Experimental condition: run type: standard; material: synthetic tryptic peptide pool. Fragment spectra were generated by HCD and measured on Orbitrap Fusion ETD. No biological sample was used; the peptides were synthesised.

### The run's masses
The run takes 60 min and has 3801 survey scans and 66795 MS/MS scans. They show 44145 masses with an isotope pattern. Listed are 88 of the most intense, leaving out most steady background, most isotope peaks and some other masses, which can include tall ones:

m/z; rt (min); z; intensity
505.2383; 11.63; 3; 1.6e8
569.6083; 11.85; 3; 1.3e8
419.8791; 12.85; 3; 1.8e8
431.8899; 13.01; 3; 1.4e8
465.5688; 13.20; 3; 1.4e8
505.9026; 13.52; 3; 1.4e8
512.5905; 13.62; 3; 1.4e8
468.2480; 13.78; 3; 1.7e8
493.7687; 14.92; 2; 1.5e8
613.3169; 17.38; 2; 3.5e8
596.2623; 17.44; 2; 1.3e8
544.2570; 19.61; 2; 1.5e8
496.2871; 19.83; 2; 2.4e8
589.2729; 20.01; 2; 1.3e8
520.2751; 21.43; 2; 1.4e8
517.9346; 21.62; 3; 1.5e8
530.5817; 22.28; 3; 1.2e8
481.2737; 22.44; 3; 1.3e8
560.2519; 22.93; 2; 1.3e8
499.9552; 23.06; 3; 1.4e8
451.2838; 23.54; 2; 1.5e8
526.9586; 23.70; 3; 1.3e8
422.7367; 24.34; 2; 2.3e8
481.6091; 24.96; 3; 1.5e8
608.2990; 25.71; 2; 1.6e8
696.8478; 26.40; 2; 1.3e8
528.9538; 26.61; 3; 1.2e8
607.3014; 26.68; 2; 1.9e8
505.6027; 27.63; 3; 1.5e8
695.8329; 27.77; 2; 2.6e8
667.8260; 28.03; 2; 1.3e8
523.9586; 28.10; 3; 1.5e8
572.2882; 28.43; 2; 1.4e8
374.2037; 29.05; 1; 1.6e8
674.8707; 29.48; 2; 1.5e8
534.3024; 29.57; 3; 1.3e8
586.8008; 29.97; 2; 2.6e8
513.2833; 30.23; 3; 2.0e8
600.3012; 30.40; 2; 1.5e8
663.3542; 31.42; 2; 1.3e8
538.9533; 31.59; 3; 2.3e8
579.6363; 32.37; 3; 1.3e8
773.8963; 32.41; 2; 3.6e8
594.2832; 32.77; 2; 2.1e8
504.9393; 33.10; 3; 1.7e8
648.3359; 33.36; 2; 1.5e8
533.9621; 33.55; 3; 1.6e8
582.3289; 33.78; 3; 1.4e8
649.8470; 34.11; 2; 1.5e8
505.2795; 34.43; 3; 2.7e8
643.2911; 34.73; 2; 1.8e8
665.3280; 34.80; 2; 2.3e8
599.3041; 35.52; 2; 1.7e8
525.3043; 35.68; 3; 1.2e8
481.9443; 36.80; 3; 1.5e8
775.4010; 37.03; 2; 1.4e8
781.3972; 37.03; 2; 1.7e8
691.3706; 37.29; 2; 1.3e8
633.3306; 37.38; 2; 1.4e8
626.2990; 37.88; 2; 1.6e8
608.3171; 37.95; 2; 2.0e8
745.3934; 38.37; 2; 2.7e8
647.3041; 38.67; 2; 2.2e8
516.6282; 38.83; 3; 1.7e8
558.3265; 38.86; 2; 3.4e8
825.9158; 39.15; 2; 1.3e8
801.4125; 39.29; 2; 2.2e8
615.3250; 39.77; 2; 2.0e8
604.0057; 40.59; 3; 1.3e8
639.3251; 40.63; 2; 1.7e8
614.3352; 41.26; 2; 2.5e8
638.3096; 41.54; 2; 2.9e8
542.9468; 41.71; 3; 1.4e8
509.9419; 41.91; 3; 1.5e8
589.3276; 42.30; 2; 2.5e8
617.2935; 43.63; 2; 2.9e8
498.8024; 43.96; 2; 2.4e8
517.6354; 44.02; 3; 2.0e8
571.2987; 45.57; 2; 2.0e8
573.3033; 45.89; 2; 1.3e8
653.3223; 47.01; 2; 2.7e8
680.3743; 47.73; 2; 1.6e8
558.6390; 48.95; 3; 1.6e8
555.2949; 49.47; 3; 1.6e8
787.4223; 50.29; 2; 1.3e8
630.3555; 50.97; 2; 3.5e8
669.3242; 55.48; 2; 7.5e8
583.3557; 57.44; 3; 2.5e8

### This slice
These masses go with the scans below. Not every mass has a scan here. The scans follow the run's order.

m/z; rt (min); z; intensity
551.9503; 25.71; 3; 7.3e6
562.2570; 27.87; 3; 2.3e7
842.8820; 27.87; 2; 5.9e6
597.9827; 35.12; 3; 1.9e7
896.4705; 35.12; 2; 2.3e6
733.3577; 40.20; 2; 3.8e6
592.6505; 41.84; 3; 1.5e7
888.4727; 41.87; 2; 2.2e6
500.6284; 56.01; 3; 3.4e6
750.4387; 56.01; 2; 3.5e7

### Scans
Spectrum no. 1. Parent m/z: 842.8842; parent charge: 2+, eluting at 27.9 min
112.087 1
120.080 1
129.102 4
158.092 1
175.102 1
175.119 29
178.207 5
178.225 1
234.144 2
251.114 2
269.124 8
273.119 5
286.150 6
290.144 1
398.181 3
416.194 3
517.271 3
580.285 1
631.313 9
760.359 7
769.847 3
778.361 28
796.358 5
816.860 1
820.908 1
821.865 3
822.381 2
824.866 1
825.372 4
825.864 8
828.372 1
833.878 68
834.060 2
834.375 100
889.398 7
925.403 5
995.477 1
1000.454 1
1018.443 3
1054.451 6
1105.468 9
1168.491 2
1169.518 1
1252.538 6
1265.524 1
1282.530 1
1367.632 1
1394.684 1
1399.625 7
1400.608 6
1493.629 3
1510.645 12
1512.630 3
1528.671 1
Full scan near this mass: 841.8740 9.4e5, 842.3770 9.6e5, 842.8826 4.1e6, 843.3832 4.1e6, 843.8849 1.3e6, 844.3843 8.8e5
What it could be:
  ERFFSEEENGGIDR, probability 99%
Assignments: 175.119 [y1]; 290.144 [y2]; 517.271 [y5]; 631.313 [y6]; 760.359 [y7]; 889.398 [y8]; 1018.443 [y9]; 1105.468 [y10]; 1252.538 [y11]; 1399.625 [y12]; 778.361 [y13(2+)]; 286.150 [b2]; 580.285 [b4]; 796.358 [b6]; 925.403 [b7]; 1054.451 [b8]; 1168.491 [b9]; 1282.530 [b11]; 1510.645 [b13]; 158.092 [y1-17]; 273.119 [y2-17]; 769.847 [y13-17(2+)]; 269.124 [b2-17]; 416.194 [b3-17]; 1265.524 [b11-17]; 1493.629 [b13-17]; 833.878 [p-18(2+)]; 834.375 [p-17(2+)]; 112.087 [imm(R-17)]; 120.080 [imm(F)]; 1400.608 [y12 isotope]

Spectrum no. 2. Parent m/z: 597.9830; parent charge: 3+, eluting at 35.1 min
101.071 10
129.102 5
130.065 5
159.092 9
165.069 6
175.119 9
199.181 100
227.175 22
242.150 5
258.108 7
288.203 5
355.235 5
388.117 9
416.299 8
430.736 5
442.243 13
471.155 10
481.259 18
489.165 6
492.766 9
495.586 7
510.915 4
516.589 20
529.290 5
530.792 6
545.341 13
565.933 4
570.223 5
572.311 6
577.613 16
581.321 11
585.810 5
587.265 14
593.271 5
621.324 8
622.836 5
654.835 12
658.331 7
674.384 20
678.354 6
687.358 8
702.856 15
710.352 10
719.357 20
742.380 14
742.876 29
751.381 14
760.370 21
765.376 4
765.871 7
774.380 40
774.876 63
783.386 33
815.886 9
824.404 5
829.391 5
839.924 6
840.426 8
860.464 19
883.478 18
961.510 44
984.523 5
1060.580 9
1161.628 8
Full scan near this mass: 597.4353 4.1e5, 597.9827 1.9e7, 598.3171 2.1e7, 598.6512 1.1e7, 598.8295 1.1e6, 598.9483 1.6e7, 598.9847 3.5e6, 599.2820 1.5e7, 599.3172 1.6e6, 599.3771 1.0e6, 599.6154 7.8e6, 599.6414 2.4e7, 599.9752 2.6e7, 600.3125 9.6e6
What it could be:
  LIQEM(+15.99)TVTWEEKLR, probability 99%
Assignments: 175.119 [y1]; 288.203 [y2]; 416.299 [y3]; 545.341 [y4]; 674.384 [y5]; 860.464 [y6]; 430.736 [y6(2+)]; 961.510 [y7]; 481.259 [y7(2+)]; 1060.580 [y8]; 530.792 [y8(2+)]; 1161.628 [y9]; 581.321 [y9(2+)]; 654.835 [y10(2+)]; 719.357 [y11(2+)]; 783.386 [y12(2+)]; 839.924 [y13(2+)]; 227.175 [b2]; 355.235 [b3]; 572.311 [y9-18(2+)]; 622.836 [y10-64(2+)]; 687.358 [y11-64(2+)]; 710.352 [y11-18(2+)]; 751.381 [y12-64(2+)]; 774.380 [y12-18(2+)]; 774.876 [y12-17(2+)]; 199.181 [a2]; 242.150 [int(IQ)]; 258.108 [int(QE)]; 101.071 [imm(Q)]; 159.092 [imm(W)]; 840.426 [y13(2+) isotope]
Likely interfering peptide: M(+15.99)QDYAWTPKEAPWR (3+, m/z 598.95): 529.290 [y4]; 658.331 [y5]; 883.478 [y7]; 984.523 [y8]

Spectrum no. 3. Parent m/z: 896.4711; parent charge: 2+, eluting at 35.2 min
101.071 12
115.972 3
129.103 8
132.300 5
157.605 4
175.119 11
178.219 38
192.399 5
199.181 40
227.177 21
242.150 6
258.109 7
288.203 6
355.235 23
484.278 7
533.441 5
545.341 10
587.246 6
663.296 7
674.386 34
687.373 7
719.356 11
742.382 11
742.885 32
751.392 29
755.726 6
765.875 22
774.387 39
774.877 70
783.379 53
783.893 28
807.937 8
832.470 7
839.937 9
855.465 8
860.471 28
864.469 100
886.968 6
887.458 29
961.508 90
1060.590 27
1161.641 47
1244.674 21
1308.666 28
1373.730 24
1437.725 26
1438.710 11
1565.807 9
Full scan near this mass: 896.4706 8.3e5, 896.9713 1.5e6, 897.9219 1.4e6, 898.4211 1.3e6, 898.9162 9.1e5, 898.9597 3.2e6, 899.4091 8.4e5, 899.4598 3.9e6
Same neutral mass as scan 2, at another charge and at about the same time. The peaks in common include that scan's y5, y6, y7, y8, y9, y11(2+), y12(2+) and y13(2+).
What it could be:
  LIQEM(+15.99)TVTWEEKLR, probability 99%
Assignments: 175.119 [y1]; 288.203 [y2]; 545.341 [y4]; 674.386 [y5]; 860.471 [y6]; 961.508 [y7]; 1060.590 [y8]; 1161.641 [y9]; 1308.666 [y10]; 1437.725 [y11]; 719.356 [y11(2+)]; 783.379 [y12(2+)]; 839.937 [y13(2+)]; 227.177 [b2]; 355.235 [b3]; 484.278 [b4]; 1244.674 [y10-64]; 751.392 [y12-64(2+)]; 774.387 [y12-18(2+)]; 774.877 [y12-17(2+)]; 807.937 [y13-64(2+)]; 199.181 [a2]; 864.469 [p-64(2+)]; 887.458 [p-18(2+)]; 242.150 [int(IQ)]; 258.109 [int(QE)]; 101.071 [imm(Q)]; 783.893 [y12(2+) isotope]; 1438.710 [y11 isotope]

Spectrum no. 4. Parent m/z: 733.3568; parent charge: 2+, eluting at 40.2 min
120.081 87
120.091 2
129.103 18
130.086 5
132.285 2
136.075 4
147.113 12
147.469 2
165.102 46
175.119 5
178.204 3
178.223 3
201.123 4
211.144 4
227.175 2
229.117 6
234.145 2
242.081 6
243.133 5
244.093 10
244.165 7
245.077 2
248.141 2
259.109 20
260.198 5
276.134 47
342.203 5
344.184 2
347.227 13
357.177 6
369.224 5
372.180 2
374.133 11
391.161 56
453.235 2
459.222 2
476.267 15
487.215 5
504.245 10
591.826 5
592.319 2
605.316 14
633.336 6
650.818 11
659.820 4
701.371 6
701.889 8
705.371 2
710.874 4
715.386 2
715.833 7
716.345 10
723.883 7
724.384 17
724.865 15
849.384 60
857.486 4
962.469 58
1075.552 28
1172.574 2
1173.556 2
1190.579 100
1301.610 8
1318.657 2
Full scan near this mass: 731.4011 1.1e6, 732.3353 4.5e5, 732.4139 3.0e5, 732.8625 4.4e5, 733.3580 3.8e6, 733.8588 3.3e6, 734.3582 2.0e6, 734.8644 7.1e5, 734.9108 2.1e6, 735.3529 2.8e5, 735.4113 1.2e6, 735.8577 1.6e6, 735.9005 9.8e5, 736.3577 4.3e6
What it could be:
  FQDLLDEEESLK, probability 99%
Assignments: 147.113 [y1]; 260.198 [y2]; 347.227 [y3]; 476.267 [y4]; 605.316 [y5]; 849.384 [y7]; 962.469 [y8]; 1075.552 [y9]; 1190.579 [y10]; 659.820 [y11(2+)]; 276.134 [b2]; 391.161 [b3]; 504.245 [b4]; 129.103 [y1-18]; 130.086 [y1-17]; 716.345 [y6-18]; 1172.574 [y10-18]; 1173.556 [y10-17]; 650.818 [y11-18(2+)]; 259.109 [b2-17]; 374.133 [b3-17]; 487.215 [b4-17]; 248.141 [a2]; 201.123 [int(SL)]; 227.175 [int(LL)]; 229.117 [int(DL)]; 244.093 [int(QD)]; 245.077 [int(DE)]; 342.203 [int(DLL)]; 357.177 [int(QDL)]; 120.081 [imm(F)]

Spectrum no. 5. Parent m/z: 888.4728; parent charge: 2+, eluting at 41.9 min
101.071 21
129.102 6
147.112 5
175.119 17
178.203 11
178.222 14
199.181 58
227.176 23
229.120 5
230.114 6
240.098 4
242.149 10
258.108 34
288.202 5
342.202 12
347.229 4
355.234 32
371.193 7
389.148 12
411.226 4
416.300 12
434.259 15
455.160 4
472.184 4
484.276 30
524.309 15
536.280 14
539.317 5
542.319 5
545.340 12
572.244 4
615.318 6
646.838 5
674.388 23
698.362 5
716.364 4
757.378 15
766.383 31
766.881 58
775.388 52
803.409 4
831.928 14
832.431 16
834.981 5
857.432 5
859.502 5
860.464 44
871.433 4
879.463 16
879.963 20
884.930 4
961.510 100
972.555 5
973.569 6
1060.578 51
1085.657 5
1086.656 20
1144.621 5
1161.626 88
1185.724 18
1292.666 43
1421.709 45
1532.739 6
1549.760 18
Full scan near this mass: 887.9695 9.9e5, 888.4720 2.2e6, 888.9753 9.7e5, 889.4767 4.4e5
Compared with scan 2, this peptide measures about 16.00 Da lighter. Shared peaks include scan 2's y2, y3, y4, y5, y6, y7, y8 and y9. Moved by the same mass, divided by the ion's charge: scan 2's y10(2+) to 646.838, y12(2+) to 775.388, y13(2+) to 831.928.
What it could be:
  LIQEMTVTWEEKLR, probability 99%
Assignments: 175.119 [y1]; 288.202 [y2]; 416.300 [y3]; 545.340 [y4]; 674.388 [y5]; 860.464 [y6]; 961.510 [y7]; 1060.578 [y8]; 1161.626 [y9]; 1292.666 [y10]; 646.838 [y10(2+)]; 1421.709 [y11]; 1549.760 [y12]; 775.388 [y12(2+)]; 831.928 [y13(2+)]; 227.176 [b2]; 355.234 [b3]; 484.276 [b4]; 615.318 [b5]; 716.364 [b6]; 1532.739 [y12-17]; 766.383 [y12-18(2+)]; 766.881 [y12-17(2+)]; 199.181 [a2]; 879.463 [p-18(2+)]; 879.963 [p-17(2+)]; 230.114 [int(QE-28)]; 240.098 [int(QE-18)]; 242.149 [int(IQ)]; 258.108 [int(QE)]; 371.193 [int(IQE)]; 389.148 [int(QEM)]; 101.071 [imm(Q)]; 832.431 [y13(2+) isotope]

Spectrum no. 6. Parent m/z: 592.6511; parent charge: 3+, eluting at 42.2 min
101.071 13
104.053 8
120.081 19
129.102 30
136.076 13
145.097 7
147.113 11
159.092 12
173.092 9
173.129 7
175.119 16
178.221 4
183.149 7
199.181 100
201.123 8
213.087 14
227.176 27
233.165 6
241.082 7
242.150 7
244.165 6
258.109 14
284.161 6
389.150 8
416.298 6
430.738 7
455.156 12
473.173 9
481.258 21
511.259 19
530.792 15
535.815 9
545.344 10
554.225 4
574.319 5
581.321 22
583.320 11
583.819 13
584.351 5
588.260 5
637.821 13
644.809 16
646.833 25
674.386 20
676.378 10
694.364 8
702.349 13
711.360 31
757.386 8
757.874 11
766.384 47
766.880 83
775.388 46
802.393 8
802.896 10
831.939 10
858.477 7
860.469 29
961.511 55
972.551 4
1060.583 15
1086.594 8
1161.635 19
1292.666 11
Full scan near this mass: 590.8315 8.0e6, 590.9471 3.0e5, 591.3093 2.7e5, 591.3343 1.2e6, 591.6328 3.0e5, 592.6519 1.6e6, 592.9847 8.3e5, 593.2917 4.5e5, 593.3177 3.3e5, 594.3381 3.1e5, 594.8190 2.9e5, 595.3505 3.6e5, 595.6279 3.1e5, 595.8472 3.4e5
Same neutral mass as scan 5, at another charge and at about the same time. Recurring here: scan 5's y6, y7, y8, y9, y10, y10(2+), y12(2+) and y13(2+).
What it could be:
  LIQEMTVTWEEKLR, probability 99%
Assignments: 175.119 [y1]; 416.298 [y3]; 545.344 [y4]; 674.386 [y5]; 860.469 [y6]; 430.738 [y6(2+)]; 961.511 [y7]; 481.258 [y7(2+)]; 1060.583 [y8]; 530.792 [y8(2+)]; 1161.635 [y9]; 581.321 [y9(2+)]; 1292.666 [y10]; 646.833 [y10(2+)]; 711.360 [y11(2+)]; 775.388 [y12(2+)]; 831.939 [y13(2+)]; 227.176 [b2]; 702.349 [y11-18(2+)]; 766.384 [y12-18(2+)]; 766.880 [y12-17(2+)]; 199.181 [a2]; 173.129 [int(TV-28)]; 201.123 [int(TV)]; 242.150 [int(IQ)]; 258.109 [int(QE)]; 389.150 [int(QEM)]; 101.071 [imm(Q)]; 104.053 [imm(M)]; 159.092 [imm(W)]

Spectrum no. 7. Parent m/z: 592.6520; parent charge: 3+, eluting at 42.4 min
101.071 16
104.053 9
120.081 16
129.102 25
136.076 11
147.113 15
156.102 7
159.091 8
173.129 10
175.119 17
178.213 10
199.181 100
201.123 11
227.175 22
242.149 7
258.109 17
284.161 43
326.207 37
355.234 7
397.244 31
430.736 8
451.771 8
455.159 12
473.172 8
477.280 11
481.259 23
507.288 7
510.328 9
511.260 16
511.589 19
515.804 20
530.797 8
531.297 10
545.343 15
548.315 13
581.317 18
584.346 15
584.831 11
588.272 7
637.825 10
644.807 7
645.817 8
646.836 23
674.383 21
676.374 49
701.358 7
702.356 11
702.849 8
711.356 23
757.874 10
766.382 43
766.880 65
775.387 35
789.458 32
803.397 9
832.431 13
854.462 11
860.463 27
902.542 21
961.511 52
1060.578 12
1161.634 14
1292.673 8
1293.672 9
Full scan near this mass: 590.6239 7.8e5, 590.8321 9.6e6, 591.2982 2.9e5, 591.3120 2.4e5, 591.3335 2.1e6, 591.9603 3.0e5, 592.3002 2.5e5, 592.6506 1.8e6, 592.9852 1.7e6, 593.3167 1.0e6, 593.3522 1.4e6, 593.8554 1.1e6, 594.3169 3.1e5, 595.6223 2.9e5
Same precursor as scan 6 and at about the same time. Shared peaks include that scan's y8, y8(2+), y9, y9(2+), y10, y10(2+), y11(2+) and y12(2+).
What it could be:
  LIQEMTVTWEEKLR, probability 99%
Assignments: 175.119 [y1]; 545.343 [y4]; 674.383 [y5]; 860.463 [y6]; 430.736 [y6(2+)]; 961.511 [y7]; 481.259 [y7(2+)]; 1060.578 [y8]; 530.797 [y8(2+)]; 1161.634 [y9]; 581.317 [y9(2+)]; 1292.673 [y10]; 646.836 [y10(2+)]; 711.356 [y11(2+)]; 775.387 [y12(2+)]; 227.175 [b2]; 355.234 [b3]; 637.825 [y10-18(2+)]; 702.356 [y11-18(2+)]; 702.849 [y11-17(2+)]; 766.382 [y12-18(2+)]; 766.880 [y12-17(2+)]; 199.181 [a2]; 173.129 [int(TV-28)]; 201.123 [int(TV)]; 242.149 [int(IQ)]; 258.109 [int(QE)]; 101.071 [imm(Q)]; 104.053 [imm(M)]; 159.091 [imm(W)]; 1293.672 [y10 isotope]

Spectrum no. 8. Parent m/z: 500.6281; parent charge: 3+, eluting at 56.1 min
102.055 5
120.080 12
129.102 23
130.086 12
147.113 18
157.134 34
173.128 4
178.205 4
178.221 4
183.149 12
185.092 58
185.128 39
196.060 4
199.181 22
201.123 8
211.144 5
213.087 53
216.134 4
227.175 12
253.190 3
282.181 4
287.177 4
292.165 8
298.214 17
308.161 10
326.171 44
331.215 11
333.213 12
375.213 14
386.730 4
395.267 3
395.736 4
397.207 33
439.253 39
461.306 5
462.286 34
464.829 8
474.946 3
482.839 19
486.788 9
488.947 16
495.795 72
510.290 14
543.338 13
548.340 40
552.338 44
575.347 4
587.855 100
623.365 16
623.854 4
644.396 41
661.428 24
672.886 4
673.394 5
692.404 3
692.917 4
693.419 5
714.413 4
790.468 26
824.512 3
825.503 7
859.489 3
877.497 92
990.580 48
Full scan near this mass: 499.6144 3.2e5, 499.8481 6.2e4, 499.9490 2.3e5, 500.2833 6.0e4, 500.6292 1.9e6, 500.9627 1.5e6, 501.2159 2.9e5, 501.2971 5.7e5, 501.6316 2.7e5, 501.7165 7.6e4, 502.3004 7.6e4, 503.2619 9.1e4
What it could be:
  DPLAILSEISKSVK, probability 99%
Assignments: 147.113 [y1]; 333.213 [y3]; 461.306 [y4]; 548.340 [y5]; 661.428 [y6]; 331.215 [y6(2+)]; 790.468 [y7]; 395.736 [y7(2+)]; 877.497 [y8]; 439.253 [y8(2+)]; 990.580 [y9]; 495.795 [y9(2+)]; 552.338 [y10(2+)]; 587.855 [y11(2+)]; 644.396 [y12(2+)]; 692.917 [y13(2+)]; 462.286 [y13(3+)]; 213.087 [b2]; 326.171 [b3]; 397.207 [b4]; 510.290 [b5]; 129.102 [y1-18]; 130.086 [y1-17]; 386.730 [y7-18(2+)]; 859.489 [y8-18]; 486.788 [y9-18(2+)]; 308.161 [b3-18]; 185.092 [a2]; 157.134 [int(LA-28)]; 173.128 [int(LS-28)]; 183.149 [int(PL-28)]; 185.128 [int(LA)]; 199.181 [int(IL-28)]; 201.123 [int(LS)]; 211.144 [int(PL)]; 216.134 [int(SK)]; 227.175 [int(IL)]; 282.181 [int(PLA)]; 298.214 [int(LAI)]; 395.267 [int(PLAI)]; 102.055 [imm(E)]; 693.419 [y13(2+) isotope]

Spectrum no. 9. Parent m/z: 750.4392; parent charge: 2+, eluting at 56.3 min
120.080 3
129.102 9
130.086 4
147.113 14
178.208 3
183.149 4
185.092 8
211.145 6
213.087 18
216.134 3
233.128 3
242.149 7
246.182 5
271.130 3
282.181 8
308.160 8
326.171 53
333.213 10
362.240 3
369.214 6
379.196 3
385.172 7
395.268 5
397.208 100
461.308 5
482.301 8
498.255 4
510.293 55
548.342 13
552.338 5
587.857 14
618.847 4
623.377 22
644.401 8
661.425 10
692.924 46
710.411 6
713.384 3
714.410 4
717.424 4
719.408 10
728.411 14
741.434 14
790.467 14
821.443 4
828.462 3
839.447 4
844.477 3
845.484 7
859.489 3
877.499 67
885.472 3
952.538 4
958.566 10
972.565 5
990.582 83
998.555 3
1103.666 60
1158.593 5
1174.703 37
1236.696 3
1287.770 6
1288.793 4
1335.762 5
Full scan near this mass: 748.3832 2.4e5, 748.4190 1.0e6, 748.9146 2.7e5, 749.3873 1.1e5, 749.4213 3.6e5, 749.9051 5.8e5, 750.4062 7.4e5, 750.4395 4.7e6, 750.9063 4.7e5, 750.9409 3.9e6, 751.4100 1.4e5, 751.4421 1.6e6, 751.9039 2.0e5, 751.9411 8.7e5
The same neutral mass as scan 8, at another charge and at about the same time. Recurring here: scan 8's y6, y7, y8, y9, y10(2+), y11(2+), y12(2+) and y13(2+).
What it could be:
  DPLAILSEISKSVK, probability 99%
Assignments: 147.113 [y1]; 246.182 [y2]; 333.213 [y3]; 461.308 [y4]; 548.342 [y5]; 661.425 [y6]; 790.467 [y7]; 877.499 [y8]; 990.582 [y9]; 1103.666 [y10]; 552.338 [y10(2+)]; 1174.703 [y11]; 587.857 [y11(2+)]; 644.401 [y12(2+)]; 692.924 [y13(2+)]; 213.087 [b2]; 326.171 [b3]; 397.208 [b4]; 510.293 [b5]; 623.377 [b6]; 710.411 [b7]; 839.447 [b8]; 952.538 [b9]; 129.102 [y1-18]; 130.086 [y1-17]; 859.489 [y8-18]; 972.565 [y9-18]; 308.160 [b3-18]; 379.196 [b4-18]; 821.443 [b8-18]; 618.847 [b12-18(2+)]; 1335.762 [b13-18]; 185.092 [a2]; 369.214 [a4]; 482.301 [a5]; 741.434 [p-18(2+)]; 183.149 [int(PL-28)]; 211.145 [int(PL)]; 216.134 [int(SK)]; 282.181 [int(PLA)]; 395.268 [int(PLAI)]

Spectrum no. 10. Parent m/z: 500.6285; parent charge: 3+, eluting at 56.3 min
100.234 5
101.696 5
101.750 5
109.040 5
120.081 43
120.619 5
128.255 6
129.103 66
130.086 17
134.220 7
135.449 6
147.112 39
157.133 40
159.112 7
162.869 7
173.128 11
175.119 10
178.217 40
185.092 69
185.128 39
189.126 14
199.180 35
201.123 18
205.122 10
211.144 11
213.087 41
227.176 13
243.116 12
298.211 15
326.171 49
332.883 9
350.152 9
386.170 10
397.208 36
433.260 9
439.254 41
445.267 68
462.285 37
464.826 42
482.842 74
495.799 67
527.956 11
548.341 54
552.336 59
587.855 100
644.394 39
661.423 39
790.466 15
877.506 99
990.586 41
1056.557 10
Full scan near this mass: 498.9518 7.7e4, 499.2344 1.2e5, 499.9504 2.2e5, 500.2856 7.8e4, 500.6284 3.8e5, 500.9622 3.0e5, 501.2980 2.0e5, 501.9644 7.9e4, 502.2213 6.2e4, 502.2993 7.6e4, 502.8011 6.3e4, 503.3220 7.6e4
The same neutral mass as scan 9, in a different charge state and at about the same time. Shared peaks include scan 9's y5, y6, y7, y8, y9, y10(2+), y11(2+) and y12(2+).
What it could be:
  DPLAILSEISKSVK, probability 99%
Assignments: 147.112 [y1]; 548.341 [y5]; 661.423 [y6]; 790.466 [y7]; 877.506 [y8]; 439.254 [y8(2+)]; 990.586 [y9]; 495.799 [y9(2+)]; 552.336 [y10(2+)]; 587.855 [y11(2+)]; 644.394 [y12(2+)]; 462.285 [y13(3+)]; 213.087 [b2]; 326.171 [b3]; 397.208 [b4]; 129.103 [y1-18]; 130.086 [y1-17]; 185.092 [a2]; 157.133 [int(LA-28)]; 173.128 [int(LS-28)]; 185.128 [int(LA)]; 199.180 [int(IL-28)]; 201.123 [int(LS)]; 211.144 [int(PL)]; 227.176 [int(IL)]; 298.211 [int(LAI)]

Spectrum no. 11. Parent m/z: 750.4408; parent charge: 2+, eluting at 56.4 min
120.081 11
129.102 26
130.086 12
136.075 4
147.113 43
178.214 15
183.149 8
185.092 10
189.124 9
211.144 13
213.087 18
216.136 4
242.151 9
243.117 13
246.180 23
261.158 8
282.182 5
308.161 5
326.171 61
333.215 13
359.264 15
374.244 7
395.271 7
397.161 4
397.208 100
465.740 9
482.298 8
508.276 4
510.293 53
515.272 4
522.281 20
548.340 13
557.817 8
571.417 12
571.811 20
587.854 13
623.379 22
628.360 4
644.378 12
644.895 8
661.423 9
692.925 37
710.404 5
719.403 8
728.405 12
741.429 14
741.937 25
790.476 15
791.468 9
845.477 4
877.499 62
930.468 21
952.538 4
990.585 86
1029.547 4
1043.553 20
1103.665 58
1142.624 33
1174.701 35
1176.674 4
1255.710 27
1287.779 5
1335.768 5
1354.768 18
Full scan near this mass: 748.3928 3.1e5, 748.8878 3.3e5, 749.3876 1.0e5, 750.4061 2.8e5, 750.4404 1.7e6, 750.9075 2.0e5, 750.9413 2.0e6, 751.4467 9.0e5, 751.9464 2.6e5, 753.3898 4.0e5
The same precursor as scan 9 and at about the same time. Recurring here: scan 9's y6, y7, y8, y9, y10, y11, y11(2+) and y13(2+).
What it could be:
  DPLAILSEISKSVK, probability 99%
Assignments: 147.113 [y1]; 246.180 [y2]; 333.215 [y3]; 548.340 [y5]; 661.423 [y6]; 790.476 [y7]; 877.499 [y8]; 990.585 [y9]; 1103.665 [y10]; 1174.701 [y11]; 587.854 [y11(2+)]; 1287.779 [y12]; 692.925 [y13(2+)]; 213.087 [b2]; 326.171 [b3]; 397.208 [b4]; 510.293 [b5]; 623.379 [b6]; 710.404 [b7]; 952.538 [b9]; 129.102 [y1-18]; 130.086 [y1-17]; 308.161 [b3-18]; 185.092 [a2]; 482.298 [a5]; 741.429 [p-18(2+)]; 183.149 [int(PL-28)]; 211.144 [int(PL)]; 216.136 [int(SK)]; 282.182 [int(PLA)]; 395.271 [int(PLAI)]; 791.468 [y7 isotope]

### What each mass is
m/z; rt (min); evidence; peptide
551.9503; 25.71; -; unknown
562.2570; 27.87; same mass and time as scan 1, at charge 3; ERFFSEEENGGIDR
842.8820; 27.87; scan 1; ERFFSEEENGGIDR
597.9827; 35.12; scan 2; LIQEM(+15.99)TVTWEEKLR
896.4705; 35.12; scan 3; LIQEM(+15.99)TVTWEEKLR
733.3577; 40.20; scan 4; FQDLLDEEESLK
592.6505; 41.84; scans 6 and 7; LIQEMTVTWEEKLR
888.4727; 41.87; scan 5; LIQEMTVTWEEKLR
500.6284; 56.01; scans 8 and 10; DPLAILSEISKSVK
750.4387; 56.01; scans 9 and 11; DPLAILSEISKSVK